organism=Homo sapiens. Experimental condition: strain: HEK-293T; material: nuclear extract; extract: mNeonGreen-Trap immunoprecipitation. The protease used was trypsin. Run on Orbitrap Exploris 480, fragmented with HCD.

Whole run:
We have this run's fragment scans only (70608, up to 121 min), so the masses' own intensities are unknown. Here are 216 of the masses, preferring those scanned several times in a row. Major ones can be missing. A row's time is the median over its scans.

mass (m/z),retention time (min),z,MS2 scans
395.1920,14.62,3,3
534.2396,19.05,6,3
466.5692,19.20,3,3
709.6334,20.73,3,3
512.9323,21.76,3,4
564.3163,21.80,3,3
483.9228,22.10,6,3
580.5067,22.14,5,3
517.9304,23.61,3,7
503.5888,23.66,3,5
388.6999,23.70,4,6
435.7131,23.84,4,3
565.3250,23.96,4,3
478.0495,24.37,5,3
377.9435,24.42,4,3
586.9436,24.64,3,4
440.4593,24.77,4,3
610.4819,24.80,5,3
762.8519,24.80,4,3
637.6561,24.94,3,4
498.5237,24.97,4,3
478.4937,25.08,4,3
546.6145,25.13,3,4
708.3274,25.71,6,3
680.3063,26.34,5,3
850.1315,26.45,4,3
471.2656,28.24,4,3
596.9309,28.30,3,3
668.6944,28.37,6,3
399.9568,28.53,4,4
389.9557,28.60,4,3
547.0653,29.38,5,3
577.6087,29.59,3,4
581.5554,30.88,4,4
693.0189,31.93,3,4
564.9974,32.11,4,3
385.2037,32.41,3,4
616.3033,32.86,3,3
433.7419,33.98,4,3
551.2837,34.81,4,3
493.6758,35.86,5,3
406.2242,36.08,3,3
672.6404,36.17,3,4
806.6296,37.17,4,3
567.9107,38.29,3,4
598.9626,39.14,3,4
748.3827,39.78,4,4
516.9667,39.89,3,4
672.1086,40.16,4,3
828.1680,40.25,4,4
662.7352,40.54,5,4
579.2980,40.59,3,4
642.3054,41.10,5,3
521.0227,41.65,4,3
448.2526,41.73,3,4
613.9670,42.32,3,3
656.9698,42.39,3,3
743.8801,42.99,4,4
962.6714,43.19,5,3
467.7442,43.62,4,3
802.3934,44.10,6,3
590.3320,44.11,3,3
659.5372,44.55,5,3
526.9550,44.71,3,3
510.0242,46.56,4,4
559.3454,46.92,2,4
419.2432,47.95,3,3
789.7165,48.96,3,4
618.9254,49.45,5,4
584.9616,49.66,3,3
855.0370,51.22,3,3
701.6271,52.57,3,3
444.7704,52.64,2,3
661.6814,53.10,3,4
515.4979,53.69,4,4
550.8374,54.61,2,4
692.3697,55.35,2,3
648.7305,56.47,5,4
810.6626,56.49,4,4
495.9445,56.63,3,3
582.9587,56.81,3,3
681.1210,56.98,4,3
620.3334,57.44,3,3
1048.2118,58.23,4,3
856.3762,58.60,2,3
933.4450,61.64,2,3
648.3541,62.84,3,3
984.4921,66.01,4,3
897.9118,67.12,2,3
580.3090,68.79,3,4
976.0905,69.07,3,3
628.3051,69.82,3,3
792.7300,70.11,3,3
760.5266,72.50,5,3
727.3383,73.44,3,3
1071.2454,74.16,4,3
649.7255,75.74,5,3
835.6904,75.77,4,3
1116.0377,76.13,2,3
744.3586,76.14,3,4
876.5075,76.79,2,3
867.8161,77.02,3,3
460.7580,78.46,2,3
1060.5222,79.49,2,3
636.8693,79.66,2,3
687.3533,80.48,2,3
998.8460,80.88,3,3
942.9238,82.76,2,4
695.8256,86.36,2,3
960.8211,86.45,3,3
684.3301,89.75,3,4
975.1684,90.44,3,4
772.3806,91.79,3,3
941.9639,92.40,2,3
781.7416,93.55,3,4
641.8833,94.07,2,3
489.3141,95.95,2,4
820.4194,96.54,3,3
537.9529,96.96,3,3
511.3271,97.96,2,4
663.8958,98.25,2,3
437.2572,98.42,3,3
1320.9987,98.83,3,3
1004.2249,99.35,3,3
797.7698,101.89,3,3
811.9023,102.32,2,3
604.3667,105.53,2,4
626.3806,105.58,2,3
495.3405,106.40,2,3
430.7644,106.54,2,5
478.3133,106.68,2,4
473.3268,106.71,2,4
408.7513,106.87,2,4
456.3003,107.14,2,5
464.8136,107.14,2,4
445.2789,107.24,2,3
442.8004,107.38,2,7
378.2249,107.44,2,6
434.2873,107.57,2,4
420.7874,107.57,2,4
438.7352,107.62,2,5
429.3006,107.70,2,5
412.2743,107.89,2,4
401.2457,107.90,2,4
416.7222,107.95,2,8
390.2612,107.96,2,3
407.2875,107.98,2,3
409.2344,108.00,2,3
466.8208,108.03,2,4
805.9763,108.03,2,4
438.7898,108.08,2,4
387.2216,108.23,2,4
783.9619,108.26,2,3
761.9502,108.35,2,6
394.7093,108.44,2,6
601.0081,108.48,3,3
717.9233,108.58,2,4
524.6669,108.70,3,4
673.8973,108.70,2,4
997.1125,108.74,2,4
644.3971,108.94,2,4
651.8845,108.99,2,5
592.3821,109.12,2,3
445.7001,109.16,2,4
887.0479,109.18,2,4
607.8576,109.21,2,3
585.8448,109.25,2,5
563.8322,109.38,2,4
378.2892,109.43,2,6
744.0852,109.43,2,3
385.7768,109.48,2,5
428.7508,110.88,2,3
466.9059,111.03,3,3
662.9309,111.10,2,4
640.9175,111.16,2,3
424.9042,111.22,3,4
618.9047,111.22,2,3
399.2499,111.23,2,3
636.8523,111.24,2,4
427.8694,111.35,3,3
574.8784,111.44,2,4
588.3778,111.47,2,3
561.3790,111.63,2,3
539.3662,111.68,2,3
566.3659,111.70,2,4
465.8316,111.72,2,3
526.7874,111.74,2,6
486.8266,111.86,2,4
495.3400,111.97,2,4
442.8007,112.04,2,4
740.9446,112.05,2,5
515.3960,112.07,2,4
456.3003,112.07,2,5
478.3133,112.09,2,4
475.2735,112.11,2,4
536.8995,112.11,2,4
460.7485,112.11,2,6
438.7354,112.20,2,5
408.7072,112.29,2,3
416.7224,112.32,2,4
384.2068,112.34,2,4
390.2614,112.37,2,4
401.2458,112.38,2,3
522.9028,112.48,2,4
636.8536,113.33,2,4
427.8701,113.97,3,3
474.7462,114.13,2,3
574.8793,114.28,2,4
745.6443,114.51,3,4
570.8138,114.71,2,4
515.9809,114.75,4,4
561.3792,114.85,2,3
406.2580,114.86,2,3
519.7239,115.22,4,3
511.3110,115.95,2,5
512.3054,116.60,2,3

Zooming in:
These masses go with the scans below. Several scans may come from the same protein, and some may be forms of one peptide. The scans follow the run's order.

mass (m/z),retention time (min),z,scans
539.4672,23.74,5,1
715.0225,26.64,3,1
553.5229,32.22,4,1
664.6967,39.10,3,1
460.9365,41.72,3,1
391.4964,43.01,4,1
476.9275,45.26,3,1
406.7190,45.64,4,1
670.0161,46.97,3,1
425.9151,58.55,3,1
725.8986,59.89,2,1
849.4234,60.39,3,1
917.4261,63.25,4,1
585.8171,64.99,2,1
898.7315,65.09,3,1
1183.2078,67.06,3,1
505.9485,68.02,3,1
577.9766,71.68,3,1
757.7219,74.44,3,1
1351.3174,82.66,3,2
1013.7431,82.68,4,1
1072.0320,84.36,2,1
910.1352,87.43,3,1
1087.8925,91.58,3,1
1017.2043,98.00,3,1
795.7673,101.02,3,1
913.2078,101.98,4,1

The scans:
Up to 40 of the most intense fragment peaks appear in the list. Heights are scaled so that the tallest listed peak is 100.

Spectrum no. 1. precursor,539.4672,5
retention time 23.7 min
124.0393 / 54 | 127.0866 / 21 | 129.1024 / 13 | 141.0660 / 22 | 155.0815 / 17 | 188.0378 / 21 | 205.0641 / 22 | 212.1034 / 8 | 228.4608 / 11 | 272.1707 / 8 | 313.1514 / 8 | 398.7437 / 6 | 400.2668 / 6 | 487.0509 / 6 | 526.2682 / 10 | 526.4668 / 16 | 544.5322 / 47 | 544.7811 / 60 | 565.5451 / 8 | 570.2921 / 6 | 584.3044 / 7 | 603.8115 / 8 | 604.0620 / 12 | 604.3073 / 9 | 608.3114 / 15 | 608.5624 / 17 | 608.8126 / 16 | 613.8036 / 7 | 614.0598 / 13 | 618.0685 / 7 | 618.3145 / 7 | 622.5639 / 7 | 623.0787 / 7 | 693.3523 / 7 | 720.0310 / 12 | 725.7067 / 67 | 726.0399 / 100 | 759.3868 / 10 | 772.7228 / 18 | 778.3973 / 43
Candidate sequences: none found

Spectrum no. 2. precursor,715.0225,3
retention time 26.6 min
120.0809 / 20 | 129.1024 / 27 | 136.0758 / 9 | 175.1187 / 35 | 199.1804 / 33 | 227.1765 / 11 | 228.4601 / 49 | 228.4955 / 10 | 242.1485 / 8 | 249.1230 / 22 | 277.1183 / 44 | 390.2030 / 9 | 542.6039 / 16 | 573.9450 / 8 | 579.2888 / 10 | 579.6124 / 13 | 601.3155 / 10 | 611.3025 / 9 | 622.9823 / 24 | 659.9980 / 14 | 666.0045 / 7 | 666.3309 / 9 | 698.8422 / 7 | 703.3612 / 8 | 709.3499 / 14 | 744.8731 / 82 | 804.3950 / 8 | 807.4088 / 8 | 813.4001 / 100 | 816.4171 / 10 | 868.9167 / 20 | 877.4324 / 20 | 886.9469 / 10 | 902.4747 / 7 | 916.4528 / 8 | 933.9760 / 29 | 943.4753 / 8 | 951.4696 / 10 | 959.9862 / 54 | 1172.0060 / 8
Candidate sequences:
* FELQHGTEEQQEEVRKR (0.90)
Protein: Pre-mRNA-processing factor 6 (PRPF6, O94906)
Ion assignments:
y1+ +R	175.1187
y9++	601.3155
y12++ +GTE	744.8731
y14++ +QH	877.4324
y15++ +L	933.9760
y15+++	622.9823
y16+++ +E	666.0045
b2+ +FE	277.1183
b3+ +L	390.2030
y13-H2O++	804.3950
y14-NH3++	868.9167
a2+	249.1230
parent-NH3+++	709.3499
internal-LQ	242.1485
imm. F	120.0809

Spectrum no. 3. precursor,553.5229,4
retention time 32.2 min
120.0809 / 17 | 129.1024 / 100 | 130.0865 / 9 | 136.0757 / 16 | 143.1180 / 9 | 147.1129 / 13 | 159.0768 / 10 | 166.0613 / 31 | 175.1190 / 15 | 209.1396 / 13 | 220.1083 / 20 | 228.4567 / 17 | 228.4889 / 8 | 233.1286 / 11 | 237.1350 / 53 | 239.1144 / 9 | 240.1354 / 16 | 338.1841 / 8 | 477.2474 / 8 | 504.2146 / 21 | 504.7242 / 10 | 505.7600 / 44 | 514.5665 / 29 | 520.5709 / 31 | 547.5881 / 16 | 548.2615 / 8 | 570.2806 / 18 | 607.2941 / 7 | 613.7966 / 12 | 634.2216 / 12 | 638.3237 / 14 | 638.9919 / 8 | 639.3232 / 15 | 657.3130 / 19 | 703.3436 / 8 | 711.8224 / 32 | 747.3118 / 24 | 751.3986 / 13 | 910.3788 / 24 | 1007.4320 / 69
Candidate sequences:
* EEIRAGLESSEGGGGPERPGAR (0.90)
Protein: Stearoyl-CoA desaturase 5 (SCD5, Q86SK9)
Ion assignments:
y1+ +R	175.1190
y10++	477.2474
y11++ +G	505.7600
y12++ +E	570.2806
y13++ +S	613.7966
y14++ +S	657.3130
b6-H2O+	638.3237

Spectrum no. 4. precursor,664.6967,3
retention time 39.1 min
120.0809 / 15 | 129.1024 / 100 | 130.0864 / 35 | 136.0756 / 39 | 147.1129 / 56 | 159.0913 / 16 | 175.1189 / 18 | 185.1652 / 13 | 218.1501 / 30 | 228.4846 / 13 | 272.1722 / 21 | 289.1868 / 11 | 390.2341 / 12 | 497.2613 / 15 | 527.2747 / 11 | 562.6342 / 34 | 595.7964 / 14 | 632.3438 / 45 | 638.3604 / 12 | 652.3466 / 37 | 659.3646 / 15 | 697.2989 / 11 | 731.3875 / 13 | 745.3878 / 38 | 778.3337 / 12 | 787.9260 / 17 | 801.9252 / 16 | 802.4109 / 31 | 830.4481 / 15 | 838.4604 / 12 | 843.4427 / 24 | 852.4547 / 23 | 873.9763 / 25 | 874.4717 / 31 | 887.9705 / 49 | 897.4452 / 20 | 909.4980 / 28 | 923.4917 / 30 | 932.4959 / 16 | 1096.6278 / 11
Candidate sequences:
* ARENIPTDRHIWITAAK (0.99)
Protein: Pre-mRNA-processing factor 6 (PRPF6, O94906)
Ion assignments:
y1+ +K	147.1129
y2+ +A	218.1501
y3+ +A	289.1868
y4+ +T	390.2341
b8+	897.4452
b9++ +R	527.2747
b11++ +HI	652.3466
b12++ +W	745.3878
b13++ +I	801.9252
b14++ +T	852.4547
b15++ +A	887.9705
b16++ +A	923.4917
y1-H2O+	129.1024
y1-NH3+	130.0864
y15-H2O++	873.9763
b14-H2O++	843.4427
imm. W	159.0913
y15-H2O++ iso1	874.4717

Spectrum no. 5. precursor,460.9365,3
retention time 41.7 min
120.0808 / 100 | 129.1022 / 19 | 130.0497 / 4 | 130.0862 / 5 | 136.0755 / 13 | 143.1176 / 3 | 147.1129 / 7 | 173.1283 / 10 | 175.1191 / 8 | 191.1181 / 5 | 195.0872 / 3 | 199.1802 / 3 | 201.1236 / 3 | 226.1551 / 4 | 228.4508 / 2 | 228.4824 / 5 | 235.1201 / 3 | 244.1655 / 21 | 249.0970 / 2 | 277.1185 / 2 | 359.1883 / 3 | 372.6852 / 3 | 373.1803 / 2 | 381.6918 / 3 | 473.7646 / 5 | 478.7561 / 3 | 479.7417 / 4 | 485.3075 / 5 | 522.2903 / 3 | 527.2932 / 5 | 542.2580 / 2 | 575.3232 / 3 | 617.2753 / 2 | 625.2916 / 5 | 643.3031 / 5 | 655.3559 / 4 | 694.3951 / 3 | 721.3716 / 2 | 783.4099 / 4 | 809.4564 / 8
Candidate sequences:
* QRLEQQLAGIPK (0.99)
Protein: ATP-binding cassette sub-family D member 1 (ABCD1, P33897)
Ion assignments:
y1+ +K	147.1129
y2+ +P	244.1655
y5+ +AGI	485.3075
b4+	527.2932
b5+ +Q	655.3559
b6+ +Q	783.4099
y1-H2O+	129.1022
y1-NH3+	130.0862
y2-H2O+	226.1551
b3-NH3++	191.1181

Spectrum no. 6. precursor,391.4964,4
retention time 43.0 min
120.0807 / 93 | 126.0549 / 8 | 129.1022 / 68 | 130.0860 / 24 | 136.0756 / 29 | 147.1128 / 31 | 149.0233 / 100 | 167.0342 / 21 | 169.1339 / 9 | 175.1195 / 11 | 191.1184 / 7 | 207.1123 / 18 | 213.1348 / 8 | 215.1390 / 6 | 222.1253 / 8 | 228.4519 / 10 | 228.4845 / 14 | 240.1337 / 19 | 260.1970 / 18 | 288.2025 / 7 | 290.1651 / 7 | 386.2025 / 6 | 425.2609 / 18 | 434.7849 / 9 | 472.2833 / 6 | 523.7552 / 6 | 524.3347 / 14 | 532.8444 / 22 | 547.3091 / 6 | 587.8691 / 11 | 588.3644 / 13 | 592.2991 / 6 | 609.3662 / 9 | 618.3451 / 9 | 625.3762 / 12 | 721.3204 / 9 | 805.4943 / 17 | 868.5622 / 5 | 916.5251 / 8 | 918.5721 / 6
Candidate sequences:
* IEKQPVLRPLELK (0.90)
Protein: Uncharacterized protein C2orf42 (C2orf42, Q9NWW7)
Ion assignments:
y1+ +K	147.1128
y2+ +L	260.1970
y7+	868.5622
y7++	434.7849
y9++ +PV	532.8444
b10++	587.8691
y1-H2O+	129.1022
y1-NH3+	130.0860
y9-NH3++	524.3347
y10-NH3++	588.3644
a2+	215.1390
internal-EKQ	386.2025

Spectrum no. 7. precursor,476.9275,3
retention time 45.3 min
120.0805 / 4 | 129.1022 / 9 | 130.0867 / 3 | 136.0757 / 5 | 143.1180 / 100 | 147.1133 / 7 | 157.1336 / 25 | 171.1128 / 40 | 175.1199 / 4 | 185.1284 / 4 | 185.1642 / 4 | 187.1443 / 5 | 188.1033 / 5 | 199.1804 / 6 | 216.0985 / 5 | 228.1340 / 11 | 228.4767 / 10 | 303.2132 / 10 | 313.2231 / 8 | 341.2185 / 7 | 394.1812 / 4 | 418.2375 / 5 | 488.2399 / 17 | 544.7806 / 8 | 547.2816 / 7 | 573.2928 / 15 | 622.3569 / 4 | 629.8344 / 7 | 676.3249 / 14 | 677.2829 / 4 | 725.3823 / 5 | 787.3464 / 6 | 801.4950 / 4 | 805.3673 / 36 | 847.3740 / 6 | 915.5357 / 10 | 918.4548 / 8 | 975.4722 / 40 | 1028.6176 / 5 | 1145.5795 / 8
Candidate sequences:
* AVIGIGIEEEDRK (0.99)
Protein: Pre-mRNA-processing factor 6 (PRPF6, O94906)
Ion assignments:
y1+ +K	147.1133
y2+ +R	303.2132
y3+ +D	418.2375
y4+ +E	547.2816
y5+ +E	676.3249
y6+ +E	805.3673
y7+ +I	918.4548
y8+ +G	975.4722
y8++	488.2399
y9++ +I	544.7806
y10+ +G	1145.5795
y10++	573.2928
y11++ +I	629.8344
b2+ +AV	171.1128
b4+ +IG	341.2185
y1-H2O+	129.1022
y1-NH3+	130.0867
y6-H2O++	394.1812
a2+	143.1180
a4+	313.2231
internal-GIG	228.1340

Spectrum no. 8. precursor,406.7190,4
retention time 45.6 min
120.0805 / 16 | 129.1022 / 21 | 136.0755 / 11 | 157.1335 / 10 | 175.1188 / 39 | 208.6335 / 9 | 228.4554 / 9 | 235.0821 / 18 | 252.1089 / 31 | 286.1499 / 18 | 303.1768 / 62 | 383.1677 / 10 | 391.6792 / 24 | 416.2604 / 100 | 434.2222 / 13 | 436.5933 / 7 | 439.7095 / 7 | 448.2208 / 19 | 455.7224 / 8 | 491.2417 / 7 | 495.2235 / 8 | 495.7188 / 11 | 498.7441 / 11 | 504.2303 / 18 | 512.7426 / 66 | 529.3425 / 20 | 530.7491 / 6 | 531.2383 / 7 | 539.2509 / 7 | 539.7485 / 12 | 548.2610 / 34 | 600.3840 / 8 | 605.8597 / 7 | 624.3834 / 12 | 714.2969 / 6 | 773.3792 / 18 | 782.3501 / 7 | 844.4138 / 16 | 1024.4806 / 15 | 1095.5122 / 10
Candidate sequences:
* NHGTRESLEALLQR (0.99)
Protein: Pre-mRNA-processing factor 6 (PRPF6, O94906)
Ion assignments:
y1+ +R	175.1188
y2+ +Q	303.1768
y3+ +L	416.2604
y3++	208.6335
y4+ +L	529.3425
y5+ +A	600.3840
b2+ +NH	252.1089
b7+	782.3501
b7++	391.6792
b8++ +L	448.2208
b9+ +E	1024.4806
b9++	512.7426
b10+ +A	1095.5122
b10++	548.2610
y2-NH3+	286.1499
b2-NH3+	235.0821
b7-NH3++	383.1677
b8-NH3++	439.7095
b9-NH3++	504.2303
b10-H2O++	539.2509
b10-NH3++	539.7485

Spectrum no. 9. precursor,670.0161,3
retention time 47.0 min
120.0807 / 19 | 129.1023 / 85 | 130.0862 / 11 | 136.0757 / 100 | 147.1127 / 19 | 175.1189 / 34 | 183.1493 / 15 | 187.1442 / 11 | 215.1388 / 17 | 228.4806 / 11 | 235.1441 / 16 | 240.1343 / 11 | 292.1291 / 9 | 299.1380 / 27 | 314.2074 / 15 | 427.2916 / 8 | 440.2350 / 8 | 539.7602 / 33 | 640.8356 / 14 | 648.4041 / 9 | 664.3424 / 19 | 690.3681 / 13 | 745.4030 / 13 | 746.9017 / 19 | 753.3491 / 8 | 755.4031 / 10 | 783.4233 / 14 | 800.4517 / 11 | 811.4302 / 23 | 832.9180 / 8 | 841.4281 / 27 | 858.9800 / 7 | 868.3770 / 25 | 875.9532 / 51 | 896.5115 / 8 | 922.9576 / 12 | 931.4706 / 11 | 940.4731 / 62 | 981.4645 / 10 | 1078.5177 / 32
Candidate sequences:
* KEEELVSERTEAFTIAR (0.90)
Protein: ATP-binding cassette sub-family D member 1 (ABCD1, P33897)
Ion assignments:
y1+ +R	175.1189
y11++	640.8356
y12++ +V	690.3681
y14++ +EL	811.4302
y15++ +E	875.9532
y16++ +E	940.4731
y16-H2O++	931.4706
b2-H2O+	240.1343
parent-NH3+++	664.3424
imm. F	120.0807

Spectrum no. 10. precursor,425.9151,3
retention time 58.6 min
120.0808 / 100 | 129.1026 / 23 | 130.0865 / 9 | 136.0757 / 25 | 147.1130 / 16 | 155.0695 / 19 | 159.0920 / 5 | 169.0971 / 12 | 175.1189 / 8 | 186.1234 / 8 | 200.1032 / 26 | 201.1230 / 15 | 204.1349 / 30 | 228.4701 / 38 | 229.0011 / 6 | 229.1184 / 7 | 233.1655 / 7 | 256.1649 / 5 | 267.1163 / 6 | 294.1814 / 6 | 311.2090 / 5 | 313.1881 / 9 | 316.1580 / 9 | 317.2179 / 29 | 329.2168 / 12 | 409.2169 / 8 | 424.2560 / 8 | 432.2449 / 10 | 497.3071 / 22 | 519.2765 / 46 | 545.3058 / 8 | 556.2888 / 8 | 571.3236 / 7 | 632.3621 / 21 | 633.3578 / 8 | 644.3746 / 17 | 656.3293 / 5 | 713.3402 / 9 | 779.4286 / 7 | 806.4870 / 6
Candidate sequences:
* TKVPAFLSDLGK (0.99)
Protein: Uncharacterized protein C2orf42 (C2orf42, Q9NWW7)
Ion assignments:
y1+ +K	147.1130
y2+ +G	204.1349
y3+ +L	317.2179
y4+ +D	432.2449
y5+ +S	519.2765
y6+ +L	632.3621
y7+ +F	779.4286
b3+ +TKV	329.2168
b5+ +PA	497.3071
b6+ +F	644.3746
y1-H2O+	129.1026
y1-NH3+	130.0865
y2-H2O+	186.1234
b3-H2O+	311.2090
internal-PA	169.0971
internal-LS	201.1230
internal-DL	229.1184
imm. F	120.0808

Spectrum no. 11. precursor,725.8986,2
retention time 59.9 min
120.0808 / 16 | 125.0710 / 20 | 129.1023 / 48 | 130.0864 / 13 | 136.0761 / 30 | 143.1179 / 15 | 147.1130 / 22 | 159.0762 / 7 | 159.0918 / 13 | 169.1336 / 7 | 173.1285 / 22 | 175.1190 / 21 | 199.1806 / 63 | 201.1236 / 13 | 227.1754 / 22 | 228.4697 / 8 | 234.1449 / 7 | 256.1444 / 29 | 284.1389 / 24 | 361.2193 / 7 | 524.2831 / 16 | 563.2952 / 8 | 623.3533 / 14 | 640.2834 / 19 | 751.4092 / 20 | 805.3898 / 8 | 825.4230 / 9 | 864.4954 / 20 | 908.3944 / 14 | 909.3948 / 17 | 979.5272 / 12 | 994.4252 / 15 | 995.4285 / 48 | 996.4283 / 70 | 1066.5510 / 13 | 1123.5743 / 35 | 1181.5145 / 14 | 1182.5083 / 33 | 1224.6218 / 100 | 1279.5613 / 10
Candidate sequences:
* IITGSDLQVYSVR (0.99)
Protein: Uncharacterized protein C2orf42 (C2orf42, Q9NWW7)
Ion assignments:
y1+ +R	175.1190
y3+ +SV	361.2193
y4+ +Y	524.2831
y5+ +V	623.3533
y6+ +Q	751.4092
y7+ +L	864.4954
y8+ +D	979.5272
y9+ +S	1066.5510
y10+ +G	1123.5743
y11+ +T	1224.6218
b2+ +II	227.1754
a2+	199.1806
internal-TG	159.0762
imm. Y	136.0761

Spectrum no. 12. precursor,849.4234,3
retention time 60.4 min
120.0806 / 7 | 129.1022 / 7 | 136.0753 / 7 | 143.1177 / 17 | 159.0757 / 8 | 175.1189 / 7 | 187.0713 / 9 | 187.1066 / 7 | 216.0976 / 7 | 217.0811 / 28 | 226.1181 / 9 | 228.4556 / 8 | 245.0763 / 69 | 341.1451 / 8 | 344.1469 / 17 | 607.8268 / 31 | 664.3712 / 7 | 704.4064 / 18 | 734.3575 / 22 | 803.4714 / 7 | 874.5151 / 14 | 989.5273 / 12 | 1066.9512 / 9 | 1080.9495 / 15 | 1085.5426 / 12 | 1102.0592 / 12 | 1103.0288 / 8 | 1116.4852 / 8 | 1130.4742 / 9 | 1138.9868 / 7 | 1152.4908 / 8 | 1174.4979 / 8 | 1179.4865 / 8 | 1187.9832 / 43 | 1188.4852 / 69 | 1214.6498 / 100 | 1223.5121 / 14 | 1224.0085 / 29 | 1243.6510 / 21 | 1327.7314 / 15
Candidate sequences:
* DEVSGAQMNSSLLPQDAVSSNLRK (0.90)
Protein: Uncharacterized protein C2orf42 (C2orf42, Q9NWW7)
Ion assignments:
y6+	704.4064
y7+ +V	803.4714
y8+ +A	874.5151
y9+ +D	989.5273
y11+ +PQ	1214.6498
y11++	607.8268
y12+ +L	1327.7314
y12++	664.3712
y21++	1102.0592
b2+ +DE	245.0763
b3+ +V	344.1469
y1-H2O+	129.1022
a2+	217.0811
internal-DA-CO	159.0757
internal-DA	187.0713
internal-VS	187.1066
internal-SGA	216.0976
internal-PQ	226.1181
internal-PQD	341.1451

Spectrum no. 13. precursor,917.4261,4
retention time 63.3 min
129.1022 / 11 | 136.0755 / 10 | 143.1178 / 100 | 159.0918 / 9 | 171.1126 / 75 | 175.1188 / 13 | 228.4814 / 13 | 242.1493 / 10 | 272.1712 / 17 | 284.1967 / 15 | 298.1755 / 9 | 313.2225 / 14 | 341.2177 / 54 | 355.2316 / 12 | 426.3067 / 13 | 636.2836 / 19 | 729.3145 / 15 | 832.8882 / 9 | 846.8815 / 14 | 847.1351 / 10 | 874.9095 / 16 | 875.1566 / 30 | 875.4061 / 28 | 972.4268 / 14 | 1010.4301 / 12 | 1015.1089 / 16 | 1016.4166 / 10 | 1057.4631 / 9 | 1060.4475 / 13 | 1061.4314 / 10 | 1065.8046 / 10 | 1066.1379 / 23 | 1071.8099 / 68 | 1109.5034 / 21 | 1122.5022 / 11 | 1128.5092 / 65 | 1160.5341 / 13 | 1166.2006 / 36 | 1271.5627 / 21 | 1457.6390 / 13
Candidate sequences:
* AVIGIGIEEEDRKHTWM(+15.99)EDAD(-18.01)SCVAHNALECAR (0.05)
* AVIGIGIEEEDRKHTWM(+15.99)ED(-18.01)ADSCVAHNALECAR (0.05)
* AVIGIGIEEEDRKHT(-18.01)WM(+15.99)EDADSCVAHNALECAR (0.05)
* AVIGIGIEEEDRKHTWM(+15.99)EDADS(-18.01)CVAHNALECAR (0.05)
Protein: Pre-mRNA-processing factor 6 (PRPF6, O94906), if the peptide is right
Ion assignments, assuming the first:
y1+ +R	175.1188
y19++	1060.4475
y25++	1457.6390
y26+++ +E	1015.1089
y28+++ +GI	1071.8099
y29+++ +I	1109.5034
y30+++ +G	1128.5092
y31+++ +I	1166.2006
y31++++	874.9095
b2+ +AV	171.1126
b3+ +I	284.1967
b4+ +G	341.2177
a2+	143.1178
imm. W	159.0918
y31++++ iso1	875.1566
y31++++ iso2	875.4061

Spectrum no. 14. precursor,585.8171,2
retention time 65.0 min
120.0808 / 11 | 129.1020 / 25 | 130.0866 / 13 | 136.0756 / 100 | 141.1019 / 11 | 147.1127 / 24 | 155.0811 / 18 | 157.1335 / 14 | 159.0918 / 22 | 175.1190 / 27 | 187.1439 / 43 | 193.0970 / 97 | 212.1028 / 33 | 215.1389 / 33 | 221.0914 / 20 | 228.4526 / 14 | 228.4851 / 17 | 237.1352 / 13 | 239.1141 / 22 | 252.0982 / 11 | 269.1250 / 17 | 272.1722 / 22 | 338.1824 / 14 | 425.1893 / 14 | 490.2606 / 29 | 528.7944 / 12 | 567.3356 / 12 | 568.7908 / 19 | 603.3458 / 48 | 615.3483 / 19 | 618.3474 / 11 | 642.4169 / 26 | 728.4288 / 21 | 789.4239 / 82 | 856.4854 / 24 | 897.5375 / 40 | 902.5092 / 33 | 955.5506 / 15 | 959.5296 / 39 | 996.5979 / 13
Candidate sequences:
* NPGLWLESVR (0.99)
Protein: Pre-mRNA-processing factor 6 (PRPF6, O94906)
Ion assignments:
y1+ +R	175.1190
y4+ +ESV	490.2606
y5+ +L	603.3458
y6+ +W	789.4239
y7+ +L	902.5092
y8+ +G	959.5296
y9++ +P	528.7944
b2+ +NP	212.1028
b3+ +G	269.1250
b3-NH3+	252.0982
imm. W	159.0918
Likely co-fragmented peptide: TLVQILTEPR (2+, m/z 585.35): b2+ 215.1389, y2+ 272.1722, y5+ 615.3483, y6+ 728.4288, y7+ 856.4854, y8+ 955.5506

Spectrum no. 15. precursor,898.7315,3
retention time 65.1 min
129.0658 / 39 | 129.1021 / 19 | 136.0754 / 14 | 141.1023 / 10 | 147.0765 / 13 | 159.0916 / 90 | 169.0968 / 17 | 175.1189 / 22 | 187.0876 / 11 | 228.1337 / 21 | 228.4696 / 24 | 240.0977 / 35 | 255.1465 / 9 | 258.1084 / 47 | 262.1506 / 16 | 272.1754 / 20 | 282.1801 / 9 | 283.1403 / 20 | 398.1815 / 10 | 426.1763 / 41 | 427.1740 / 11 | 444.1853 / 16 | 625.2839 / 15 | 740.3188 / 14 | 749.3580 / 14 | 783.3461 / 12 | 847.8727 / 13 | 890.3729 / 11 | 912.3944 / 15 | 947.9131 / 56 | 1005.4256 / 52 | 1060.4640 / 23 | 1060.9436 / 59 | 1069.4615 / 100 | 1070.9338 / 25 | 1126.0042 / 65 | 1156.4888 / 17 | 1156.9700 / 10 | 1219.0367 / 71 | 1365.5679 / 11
Candidate sequences:
* EQWIQDAEECD(-18.01)RAGSVATCQAVM(+15.99)R (0.15)
* EQWIQDAEECDRAGSVAT(-18.01)CQAVM(+15.99)R (0.10)
* EQWIQDAEECDRAGS(-18.01)VATCQAVM(+15.99)R (0.10)
Protein: Pre-mRNA-processing factor 6 (PRPF6, O94906), if the peptide is right
Ion assignments, assuming the first:
y1+ +R	175.1189
y15++	783.3461
y16++ +E	847.8727
y17++ +E	912.3944
y18++ +A	947.9131
y19++ +D	1005.4256
y20++ +Q	1069.4615
y21++ +I	1126.0042
y22++ +W	1219.0367
b2+ +EQ	258.1084
b3+ +W	444.1853
y20-NH3++	1060.9436
b2-H2O+	240.0977
b3-H2O+	426.1763
internal-AG	129.0658
imm. W	159.0916

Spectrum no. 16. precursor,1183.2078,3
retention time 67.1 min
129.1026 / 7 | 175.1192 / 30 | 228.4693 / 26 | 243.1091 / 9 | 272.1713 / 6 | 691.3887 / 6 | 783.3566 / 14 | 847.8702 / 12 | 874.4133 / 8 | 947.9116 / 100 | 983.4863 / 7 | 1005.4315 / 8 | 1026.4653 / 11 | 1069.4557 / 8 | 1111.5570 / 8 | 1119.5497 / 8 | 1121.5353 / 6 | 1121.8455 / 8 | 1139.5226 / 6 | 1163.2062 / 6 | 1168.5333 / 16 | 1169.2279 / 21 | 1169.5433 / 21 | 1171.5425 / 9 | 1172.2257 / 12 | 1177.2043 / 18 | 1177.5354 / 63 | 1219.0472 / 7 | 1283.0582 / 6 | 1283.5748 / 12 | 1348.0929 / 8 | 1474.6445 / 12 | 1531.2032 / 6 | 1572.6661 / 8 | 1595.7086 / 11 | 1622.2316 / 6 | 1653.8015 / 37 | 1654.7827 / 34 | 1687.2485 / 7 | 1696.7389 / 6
Candidate sequences:
* ANGVEINREQWIQDAEECD(-18.01)RAGSVATCQAVM(+15.99)R (0.15)
* ANGVEINREQWIQDAEECDRAGSVAT(-18.01)CQAVM(+15.99)R (0.10)
* ANGVEINREQWIQDAEECDRAGS(-18.01)VATCQAVM(+15.99)R (0.10)
Protein: Pre-mRNA-processing factor 6 (PRPF6, O94906), if the peptide is right
Ion assignments, assuming the first:
y1+ +R	175.1192
y15++	783.3566
y16++ +E	847.8702
y18++ +AE	947.9116
y19++ +D	1005.4315
y20++ +Q	1069.4557
y22++ +WI	1219.0472
y23++ +Q	1283.0582
b3+ +ANG	243.1091
b9+	983.4863
b10+ +Q	1111.5570
b14+	1653.8015
b31++	1687.2485
parent-H2O+++	1177.2043
parent-NH3+++	1177.5354

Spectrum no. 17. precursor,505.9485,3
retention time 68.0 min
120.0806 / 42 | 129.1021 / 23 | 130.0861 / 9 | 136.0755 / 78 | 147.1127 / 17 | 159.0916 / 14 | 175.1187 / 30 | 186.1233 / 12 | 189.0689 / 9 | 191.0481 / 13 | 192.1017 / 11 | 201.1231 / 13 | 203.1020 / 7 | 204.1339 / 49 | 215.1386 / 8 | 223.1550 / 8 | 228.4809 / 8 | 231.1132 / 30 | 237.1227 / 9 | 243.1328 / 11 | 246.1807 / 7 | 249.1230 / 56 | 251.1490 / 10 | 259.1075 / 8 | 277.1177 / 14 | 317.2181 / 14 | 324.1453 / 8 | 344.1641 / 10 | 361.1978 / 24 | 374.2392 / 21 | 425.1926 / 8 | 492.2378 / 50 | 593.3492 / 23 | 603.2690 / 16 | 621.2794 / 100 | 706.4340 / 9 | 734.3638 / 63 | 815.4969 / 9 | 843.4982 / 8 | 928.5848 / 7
Candidate sequences:
* YTWHITNILQVK (0.90)
Protein: Uncharacterized protein C2orf42 (C2orf42, Q9NWW7)
Ion assignments:
y1+ +K	147.1127
y2+ +V	246.1807
y3+ +Q	374.2392
y7+	815.4969
y8+ +I	928.5848
y1-H2O+	129.1021
y1-NH3+	130.0861
a2+	237.1227
imm. Y	136.0755
imm. W	159.0916

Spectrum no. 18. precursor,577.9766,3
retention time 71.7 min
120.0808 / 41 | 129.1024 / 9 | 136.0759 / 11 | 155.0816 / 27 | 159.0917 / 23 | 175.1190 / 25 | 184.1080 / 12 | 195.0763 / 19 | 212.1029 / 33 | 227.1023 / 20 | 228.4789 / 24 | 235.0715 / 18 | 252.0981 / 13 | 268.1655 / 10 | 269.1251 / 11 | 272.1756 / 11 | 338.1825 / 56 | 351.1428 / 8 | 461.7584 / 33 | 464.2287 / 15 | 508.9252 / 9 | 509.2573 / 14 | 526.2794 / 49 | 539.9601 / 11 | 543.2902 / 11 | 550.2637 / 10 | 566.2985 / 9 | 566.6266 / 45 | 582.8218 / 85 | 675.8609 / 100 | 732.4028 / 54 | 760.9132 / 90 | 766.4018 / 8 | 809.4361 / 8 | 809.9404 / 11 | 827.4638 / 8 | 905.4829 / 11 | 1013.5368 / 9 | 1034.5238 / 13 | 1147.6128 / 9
Compared with scan 14, this peptide measures about 561.29 Da heavier. Recurring here: scan 14's b2+, b3+ and y1+. Shifted by that mass, divided by the ion's charge: scan 14's y9++ to 809.4361 (y13++ here).
Candidate sequences:
* NPGLWLESVRLEYR (0.99)
Protein: Pre-mRNA-processing factor 6 (PRPF6, O94906)
Ion assignments:
y1+ +R	175.1190
y2+ +Y	338.1825
y7++	461.7584
y8++ +E	526.2794
y9++ +L	582.8218
y10++ +W	675.8609
y11++ +L	732.4028
y12++ +G	760.9132
y13++ +P	809.4361
y13+++	539.9601
b2+ +NP	212.1029
b3+ +G	269.1251
y7-NH3+	905.4829
y8-NH3+	1034.5238
y9-NH3+	1147.6128
b2-NH3+	195.0763
b3-NH3+	252.0981
a2+	184.1080
internal-PG	155.0816
internal-PGL	268.1655
imm. Y	136.0759
imm. W	159.0917
y13++ iso1	809.9404

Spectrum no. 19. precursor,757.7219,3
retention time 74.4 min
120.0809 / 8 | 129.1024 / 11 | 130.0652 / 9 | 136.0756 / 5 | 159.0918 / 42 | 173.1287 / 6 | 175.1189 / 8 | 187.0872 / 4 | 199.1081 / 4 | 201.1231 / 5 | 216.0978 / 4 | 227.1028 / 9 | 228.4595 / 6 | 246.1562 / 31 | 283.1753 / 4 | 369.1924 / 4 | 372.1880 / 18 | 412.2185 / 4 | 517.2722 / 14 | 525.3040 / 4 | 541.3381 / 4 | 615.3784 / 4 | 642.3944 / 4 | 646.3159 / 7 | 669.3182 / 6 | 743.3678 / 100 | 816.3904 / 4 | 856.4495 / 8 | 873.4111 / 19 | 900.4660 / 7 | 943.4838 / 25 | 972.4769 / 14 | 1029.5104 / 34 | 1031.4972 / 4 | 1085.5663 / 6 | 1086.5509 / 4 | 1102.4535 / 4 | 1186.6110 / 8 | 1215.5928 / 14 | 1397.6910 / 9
Candidate sequences:
* KLAEVTEEEWLSIPEVGDAR (0.99)
Protein: Pre-mRNA-processing factor 6 (PRPF6, O94906)
Ion assignments:
y1+ +R	175.1189
y2+ +A	246.1562
y5+ +VGD	517.2722
y6+ +E	646.3159
y7+ +P	743.3678
y7++	372.1880
y8+ +I	856.4495
y9+ +S	943.4838
b5+	541.3381
b8+ +TEE	900.4660
b9+ +E	1029.5104
b10+ +W	1215.5928
b12-H2O+	1397.6910
internal-VT-CO	173.1287
internal-PE-CO	199.1081
internal-VT	201.1231
internal-PE	227.1028
imm. W	159.0918

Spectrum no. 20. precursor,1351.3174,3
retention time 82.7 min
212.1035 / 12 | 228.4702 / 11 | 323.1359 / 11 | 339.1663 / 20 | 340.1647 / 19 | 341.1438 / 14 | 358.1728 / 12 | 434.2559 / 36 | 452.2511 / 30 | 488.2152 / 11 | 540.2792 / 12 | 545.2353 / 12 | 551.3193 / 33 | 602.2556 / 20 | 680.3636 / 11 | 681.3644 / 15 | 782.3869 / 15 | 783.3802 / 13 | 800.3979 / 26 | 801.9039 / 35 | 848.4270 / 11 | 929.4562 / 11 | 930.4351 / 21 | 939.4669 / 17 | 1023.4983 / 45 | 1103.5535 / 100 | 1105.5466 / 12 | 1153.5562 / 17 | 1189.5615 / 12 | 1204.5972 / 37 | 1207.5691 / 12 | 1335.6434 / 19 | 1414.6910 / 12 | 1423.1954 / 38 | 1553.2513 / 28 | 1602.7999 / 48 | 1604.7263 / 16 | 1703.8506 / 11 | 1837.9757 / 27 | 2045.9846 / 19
Candidate sequences:
* QTQFGGLNTPYPGGLNTPYPGGMTPGLMTPGTGELDMRK (0.90)
Protein: Pre-mRNA-processing factor 6 (PRPF6, O94906)
Ion assignments:
y3+ +MRK	434.2559
y7+	848.4270
y10+ +PGT	1103.5535
y11+ +T	1204.5972
y12+ +M	1335.6434
y15+ +PGL	1602.7999
y15++	801.9039
y16+ +T	1703.8506
y20+	2045.9846
y20++	1023.4983
y22++ +PY	1153.5562
y28++	1423.1954
y30++ +PY	1553.2513
b3+ +QTQ	358.1728
b11+	1207.5691
b2-H2O+	212.1035
b3-H2O+	340.1647
b3-NH3+	341.1438
b4-NH3+	488.2152
b5-NH3+	545.2353
b6-NH3+	602.2556
b9-H2O+	929.4562
b9-NH3+	930.4351
b11-H2O+	1189.5615
internal-PGGLNT	540.2792

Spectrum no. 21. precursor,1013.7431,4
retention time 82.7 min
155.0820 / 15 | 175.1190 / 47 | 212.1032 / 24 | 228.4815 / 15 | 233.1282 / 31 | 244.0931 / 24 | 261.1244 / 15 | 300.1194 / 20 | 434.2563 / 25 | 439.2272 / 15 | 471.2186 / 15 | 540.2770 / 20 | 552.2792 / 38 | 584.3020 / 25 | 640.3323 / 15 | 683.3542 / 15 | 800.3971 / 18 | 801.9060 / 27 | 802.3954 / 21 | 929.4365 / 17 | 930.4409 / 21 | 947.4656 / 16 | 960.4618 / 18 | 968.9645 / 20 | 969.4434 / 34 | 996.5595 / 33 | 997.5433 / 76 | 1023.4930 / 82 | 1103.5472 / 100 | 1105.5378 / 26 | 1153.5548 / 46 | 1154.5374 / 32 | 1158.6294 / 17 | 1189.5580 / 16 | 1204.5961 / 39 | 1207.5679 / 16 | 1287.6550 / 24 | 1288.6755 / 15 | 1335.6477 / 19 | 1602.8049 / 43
Same neutral mass as scan 20, at another charge and at about the same time. Shared peaks include that scan's y3+, y10+, y11+, y12+, y15+, y15++, y20++ and y22++.
Candidate sequences:
* QTQFGGLNTPYPGGLNTPYPGGMTPGLMTPGTGELDMRK (0.60)
Protein: Pre-mRNA-processing factor 6 (PRPF6, O94906), if the peptide is right
Ion assignments:
y3+ +MRK	434.2563
y10+	1103.5472
y10++	552.2792
y11+ +T	1204.5961
y12+ +M	1335.6477
y15+ +PGL	1602.8049
y15++	801.9060
y20++	1023.4930
y22++ +PY	1153.5548
b9+	947.4656
b11+ +PY	1207.5679
b2-H2O+	212.1032
b9-H2O+	929.4365
b9-NH3+	930.4409
b11-H2O+	1189.5580
internal-PG	155.0820
internal-PY-CO	233.1282
internal-PY	261.1244
internal-PGGLN	439.2272
internal-PGGLNT	540.2770

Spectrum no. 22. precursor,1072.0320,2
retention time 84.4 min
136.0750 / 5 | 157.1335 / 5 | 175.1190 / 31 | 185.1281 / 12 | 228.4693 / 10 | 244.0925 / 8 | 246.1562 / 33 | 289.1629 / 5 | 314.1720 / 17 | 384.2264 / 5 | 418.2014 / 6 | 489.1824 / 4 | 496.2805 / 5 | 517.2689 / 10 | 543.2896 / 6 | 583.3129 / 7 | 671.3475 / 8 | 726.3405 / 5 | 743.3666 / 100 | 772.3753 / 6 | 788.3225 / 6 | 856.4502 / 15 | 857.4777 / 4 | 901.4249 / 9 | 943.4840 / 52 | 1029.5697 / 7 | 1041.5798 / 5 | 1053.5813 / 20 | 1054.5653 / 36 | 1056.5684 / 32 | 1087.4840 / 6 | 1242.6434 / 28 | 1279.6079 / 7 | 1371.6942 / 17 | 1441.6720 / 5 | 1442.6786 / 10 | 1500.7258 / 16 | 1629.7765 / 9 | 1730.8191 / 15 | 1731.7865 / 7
Against scan 19, this peptide measures about 128.09 Da lighter. Recurring here: that scan's y1+, y2+, y5+, y7+, y8+ and y9+. Moved by the same mass: scan 19's b8+ to 772.3753 (b7+ here), b9+ to 901.4249 (b8+ here), b10+ to 1087.4840 (b9+ here).
Candidate sequences:
* LAEVTEEEWLSIPEVGDAR (0.99)
Protein: Pre-mRNA-processing factor 6 (PRPF6, O94906)
Ion assignments:
y1+ +R	175.1190
y2+ +A	246.1562
y4+ +GD	418.2014
y5+ +V	517.2689
y7+ +PE	743.3666
y8+ +I	856.4502
y9+ +S	943.4840
y10+ +L	1056.5684
y11+ +W	1242.6434
y12+ +E	1371.6942
y13+ +E	1500.7258
y14+ +E	1629.7765
y15+ +T	1730.8191
b2+ +LA	185.1281
b3+ +E	314.1720
b7+	772.3753
b8+ +E	901.4249
b9+ +W	1087.4840
y7-NH3+	726.3405
b5-H2O+	496.2805
a2+	157.1335
internal-GDA	244.0925
internal-TEEE	489.1824

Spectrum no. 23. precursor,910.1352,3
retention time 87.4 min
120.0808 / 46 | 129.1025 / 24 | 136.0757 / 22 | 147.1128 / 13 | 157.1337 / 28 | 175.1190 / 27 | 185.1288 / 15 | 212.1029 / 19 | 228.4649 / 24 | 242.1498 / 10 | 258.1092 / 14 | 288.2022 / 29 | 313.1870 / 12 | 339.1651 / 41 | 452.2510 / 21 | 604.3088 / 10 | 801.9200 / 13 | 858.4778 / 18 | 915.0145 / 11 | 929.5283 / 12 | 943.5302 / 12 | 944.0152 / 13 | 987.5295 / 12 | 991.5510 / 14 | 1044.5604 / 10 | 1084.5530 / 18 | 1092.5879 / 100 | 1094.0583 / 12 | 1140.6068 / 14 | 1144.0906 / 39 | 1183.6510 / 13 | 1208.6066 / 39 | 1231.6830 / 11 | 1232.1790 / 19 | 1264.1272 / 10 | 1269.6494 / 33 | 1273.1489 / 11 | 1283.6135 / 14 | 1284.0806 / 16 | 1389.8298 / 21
Candidate sequences:
* ALQECPNSGILWSEAIFLEARPQR (0.90)
Protein: Pre-mRNA-processing factor 6 (PRPF6, O94906)
Ion assignments:
y1+ +R	175.1190
y13++	801.9200
y14++ +L	858.4778
y15++ +I	915.0145
y16++ +G	943.5302
y19++ +PNS	1092.5879
y20++ +C	1144.0906
y21++ +E	1208.6066
b2+ +AL	185.1288
b3+ +Q	313.1870
y10-NH3+	1183.6510
y22-NH3++	1264.1272
a2+	157.1337
internal-PN	212.1029
internal-LQ	242.1498
internal-QE	258.1092
imm. F	120.0808

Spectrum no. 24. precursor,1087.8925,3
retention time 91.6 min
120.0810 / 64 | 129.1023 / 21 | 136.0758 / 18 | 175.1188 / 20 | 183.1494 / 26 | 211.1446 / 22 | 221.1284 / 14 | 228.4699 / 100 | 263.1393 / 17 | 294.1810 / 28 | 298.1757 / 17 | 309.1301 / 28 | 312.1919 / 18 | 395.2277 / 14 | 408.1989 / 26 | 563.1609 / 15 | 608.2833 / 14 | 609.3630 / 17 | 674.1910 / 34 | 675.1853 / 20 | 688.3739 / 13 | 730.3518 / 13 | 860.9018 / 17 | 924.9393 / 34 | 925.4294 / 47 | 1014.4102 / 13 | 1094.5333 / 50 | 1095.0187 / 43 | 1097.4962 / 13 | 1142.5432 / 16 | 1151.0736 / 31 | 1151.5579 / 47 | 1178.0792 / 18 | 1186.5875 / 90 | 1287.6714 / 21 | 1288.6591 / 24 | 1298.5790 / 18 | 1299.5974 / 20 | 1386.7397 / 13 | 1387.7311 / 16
Candidate sequences:
* NGHVAEYQDQRPPLDQPLELAPLTTITFP at M+1 (0.90)
Protein: Uncharacterized protein C2orf42 (C2orf42, Q9NWW7)
Ion assignments:
y2+ +FP	263.1393
b3+ +NGH	309.1301
b4+ +V	408.1989
b6+ +AE	608.2833
b9+ +YQD	1014.4102
b11+ +QR	1298.5790
b15++	860.9018
b16++ +Q	924.9393
b19++ +PLE	1094.5333
b20++ +L	1151.0736
b21++ +A	1186.5875
b20-NH3++	1142.5432
b21-NH3++	1178.0792
internal-PL-CO	183.1494
internal-PL	211.1446
internal-PLT-H2O	294.1810
internal-PLT	312.1919
imm. F	120.0810
imm. Y	136.0758

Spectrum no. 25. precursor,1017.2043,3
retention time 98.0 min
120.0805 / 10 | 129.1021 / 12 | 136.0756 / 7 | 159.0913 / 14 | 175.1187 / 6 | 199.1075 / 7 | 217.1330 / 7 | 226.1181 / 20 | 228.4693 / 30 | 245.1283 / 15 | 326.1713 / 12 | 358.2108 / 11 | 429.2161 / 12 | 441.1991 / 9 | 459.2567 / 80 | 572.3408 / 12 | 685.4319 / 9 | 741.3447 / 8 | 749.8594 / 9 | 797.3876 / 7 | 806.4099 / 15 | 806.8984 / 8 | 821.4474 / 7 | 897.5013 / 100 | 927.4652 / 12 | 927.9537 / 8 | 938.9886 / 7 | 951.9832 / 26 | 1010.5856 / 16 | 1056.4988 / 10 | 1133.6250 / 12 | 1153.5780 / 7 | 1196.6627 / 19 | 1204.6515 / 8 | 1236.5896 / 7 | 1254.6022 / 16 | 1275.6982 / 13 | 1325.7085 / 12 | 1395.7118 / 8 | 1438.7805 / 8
Candidate sequences:
* VGNTSPDQKEPTPFIIEWIPDILPQSK (0.90)
Protein: Uncharacterized protein C2orf42 (C2orf42, Q9NWW7)
Ion assignments:
y4+	459.2567
y5+ +L	572.3408
y6+ +I	685.4319
y8+ +PD	897.5013
y9+ +I	1010.5856
y10+ +W	1196.6627
y11+ +E	1325.7085
y12+ +I	1438.7805
b9+	927.4652
b10+ +E	1056.4988
b12+ +PT	1254.6022
b14++ +PF	749.8594
b15++ +I	806.4099
b12-H2O+	1236.5896
b14-NH3++	741.3447
b15-H2O++	797.3876
a2+	129.1021
internal-PT	199.1075
internal-PF-CO	217.1330
internal-PQ	226.1181
internal-PF	245.1283
internal-IPD	326.1713
internal-PFI	358.2108
internal-IEW	429.2161
imm. F	120.0805
imm. W	159.0913

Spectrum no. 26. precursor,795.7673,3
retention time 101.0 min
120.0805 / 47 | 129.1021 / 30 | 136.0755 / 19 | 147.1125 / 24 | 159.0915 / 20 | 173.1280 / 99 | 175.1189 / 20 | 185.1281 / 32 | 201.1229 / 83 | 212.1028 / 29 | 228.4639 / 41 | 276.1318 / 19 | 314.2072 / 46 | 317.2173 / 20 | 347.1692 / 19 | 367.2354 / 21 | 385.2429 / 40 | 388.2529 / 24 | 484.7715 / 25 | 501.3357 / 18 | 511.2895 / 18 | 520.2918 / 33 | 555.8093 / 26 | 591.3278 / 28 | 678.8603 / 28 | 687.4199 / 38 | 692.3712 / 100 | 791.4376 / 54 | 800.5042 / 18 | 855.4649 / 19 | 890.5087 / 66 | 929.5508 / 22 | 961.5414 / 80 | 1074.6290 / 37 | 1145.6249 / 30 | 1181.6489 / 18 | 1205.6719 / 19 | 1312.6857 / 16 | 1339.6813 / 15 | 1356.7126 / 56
Candidate sequences:
* SILALAFQANPNSEEIWLAAVK (0.99)
Protein: Pre-mRNA-processing factor 6 (PRPF6, O94906)
Ion assignments:
y1+ +K	147.1125
y3+ +AV	317.2173
y4+ +A	388.2529
y5+ +L	501.3357
y6+ +W	687.4199
y7+ +I	800.5042
y8+ +E	929.5508
y10+ +SE	1145.6249
y12+ +PN	1356.7126
y12++	678.8603
b2+ +SI	201.1229
b3+ +L	314.2072
b4+ +A	385.2429
y1-H2O+	129.1021
y12-NH3+	1339.6813
b4-H2O+	367.2354
a2+	173.1280
internal-LA	185.1281
internal-NP	212.1028
internal-FQ	276.1318
internal-AFQ	347.1692
imm. F	120.0805
imm. W	159.0915
Likely co-fragmented peptide: ELKDAGAGLLAAAMIAVVPGYISR (3+, m/z 796.11): y1+ 175.1189, y6+ 692.3712, y7+ 791.4376, y8+ 890.5087, y9+ 961.5414, y10+ 1074.6290, b13+ 1181.6489, y11+ 1205.6719, b14+ 1312.6857

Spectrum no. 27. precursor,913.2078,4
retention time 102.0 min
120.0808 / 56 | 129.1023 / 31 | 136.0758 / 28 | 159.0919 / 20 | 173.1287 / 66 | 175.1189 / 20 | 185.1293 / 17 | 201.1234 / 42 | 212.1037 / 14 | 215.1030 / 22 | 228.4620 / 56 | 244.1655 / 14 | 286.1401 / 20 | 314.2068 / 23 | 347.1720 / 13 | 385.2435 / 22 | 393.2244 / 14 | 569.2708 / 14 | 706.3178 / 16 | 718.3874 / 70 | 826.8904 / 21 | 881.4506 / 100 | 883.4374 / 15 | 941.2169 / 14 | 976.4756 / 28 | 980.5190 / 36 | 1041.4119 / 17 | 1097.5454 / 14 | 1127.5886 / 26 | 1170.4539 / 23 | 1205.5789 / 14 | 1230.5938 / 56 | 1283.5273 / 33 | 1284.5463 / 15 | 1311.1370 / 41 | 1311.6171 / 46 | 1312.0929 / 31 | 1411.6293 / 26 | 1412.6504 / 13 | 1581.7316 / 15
Compared with scan 26, the neutral mass is about 1264.52 Da heavier. Shared peaks include scan 26's b2+, b3+ and b4+. Moved by the same mass, divided by the ion's charge: scan 26's y1+ to 1411.6293 (y11+ here), y3+ to 1581.7316 (y13+ here), y12++ to 1311.1370 (y22++ here).
Candidate sequences:
* SILALAFQANPNSEEIWLAAVKLESENDEYER (0.90)
Protein: Pre-mRNA-processing factor 6 (PRPF6, O94906)
Ion assignments:
y1+ +R	175.1189
y8+	1041.4119
y9+ +E	1170.4539
y10+ +L	1283.5273
y11+ +K	1411.6293
y11++	706.3178
y13+ +AV	1581.7316
y14++ +A	826.8904
y15++ +L	883.4374
y16++ +W	976.4756
y18++ +EI	1097.5454
y20++ +SE	1205.5789
y22++ +PN	1311.1370
b2+ +SI	201.1234
b3+ +L	314.2068
b4+ +A	385.2435
a2+	173.1287
internal-LA	185.1293
internal-NP	212.1037
internal-AFQ	347.1720
imm. F	120.0808
imm. Y	136.0758
imm. W	159.0919
Likely co-fragmented peptide: YFAGNLASGGAAGATSLCFVYPLDFAR (3+, m/z 913.78): y3+ 393.2244, y6+ 718.3874, y7+ 881.4506, y8+ 980.5190, y9+ 1127.5886, y10+ 1230.5938

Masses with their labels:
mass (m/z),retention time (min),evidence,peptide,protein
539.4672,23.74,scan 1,unassigned,-
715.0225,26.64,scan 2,FELQHGTEEQQEEVRKR,PRPF6
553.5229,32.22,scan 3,EEIRAGLESSEGGGGPERPGAR,SCD5
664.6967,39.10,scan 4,ARENIPTDRHIWITAAK,PRPF6
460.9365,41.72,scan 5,QRLEQQLAGIPK,ABCD1
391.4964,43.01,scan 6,IEKQPVLRPLELK,C2orf42
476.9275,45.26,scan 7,AVIGIGIEEEDRK,PRPF6
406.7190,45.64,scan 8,NHGTRESLEALLQR,PRPF6
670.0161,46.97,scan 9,KEEELVSERTEAFTIAR,ABCD1
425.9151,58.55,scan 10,TKVPAFLSDLGK,C2orf42
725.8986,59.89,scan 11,IITGSDLQVYSVR,C2orf42
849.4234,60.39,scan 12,DEVSGAQMNSSLLPQDAVSSNLRK,C2orf42
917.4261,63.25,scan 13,AVIGIGIEEEDRKHTWM(+15.99)EDAD(-18.01)SCVAHNALECAR (only a guess),"PRPF6, if the peptide is right"
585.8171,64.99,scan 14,NPGLWLESVR,PRPF6
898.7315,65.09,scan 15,EQWIQDAEECD(-18.01)RAGSVATCQAVM(+15.99)R (only a guess),"PRPF6, if the peptide is right"
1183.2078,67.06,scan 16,ANGVEINREQWIQDAEECD(-18.01)RAGSVATCQAVM(+15.99)R (only a guess),"PRPF6, if the peptide is right"
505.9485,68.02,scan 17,YTWHITNILQVK,C2orf42
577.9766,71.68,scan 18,NPGLWLESVRLEYR,PRPF6
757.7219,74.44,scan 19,KLAEVTEEEWLSIPEVGDAR,PRPF6
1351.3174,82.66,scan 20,QTQFGGLNTPYPGGLNTPYPGGMTPGLMTPGTGELDMRK,PRPF6
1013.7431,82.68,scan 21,QTQFGGLNTPYPGGLNTPYPGGMTPGLMTPGTGELDMRK (uncertain),"PRPF6, if the peptide is right"
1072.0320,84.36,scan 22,LAEVTEEEWLSIPEVGDAR,PRPF6
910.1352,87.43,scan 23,ALQECPNSGILWSEAIFLEARPQR,PRPF6
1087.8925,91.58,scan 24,NGHVAEYQDQRPPLDQPLELAPLTTITFP at M+1,C2orf42
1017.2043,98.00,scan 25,VGNTSPDQKEPTPFIIEWIPDILPQSK,C2orf42
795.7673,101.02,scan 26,SILALAFQANPNSEEIWLAAVK,PRPF6
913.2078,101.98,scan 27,SILALAFQANPNSEEIWLAAVKLESENDEYER,PRPF6

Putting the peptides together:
- Scans 2, 4, 7, 8, 14, 18, 19, 20, 22, 23, 26 and 27: 12 peptides of Pre-mRNA-processing factor 6 (PRPF6, O94906). These scans cover residues 148-167, 204-242, 456-472, 528-540, 586-599, 629-660, 776-789, 803-826 and 884-900 of its 941 residues. Scans 13, 15, 16 and 21 may belong here too.
- Scans 5 and 9: 2 peptides of ATP-binding cassette sub-family D member 1 (ABCD1, P33897). These scans cover residues 373-389 and 697-708 of its 745 residues.
- Scans 6, 10, 11, 12, 17, 24 and 25: 7 peptides of Uncharacterized protein C2orf42 (C2orf42, Q9NWW7). These scans cover residues 8-19, 66-78, 308-331, 433-444, 488-500, 505-531 and 546-574 of its 574 residues.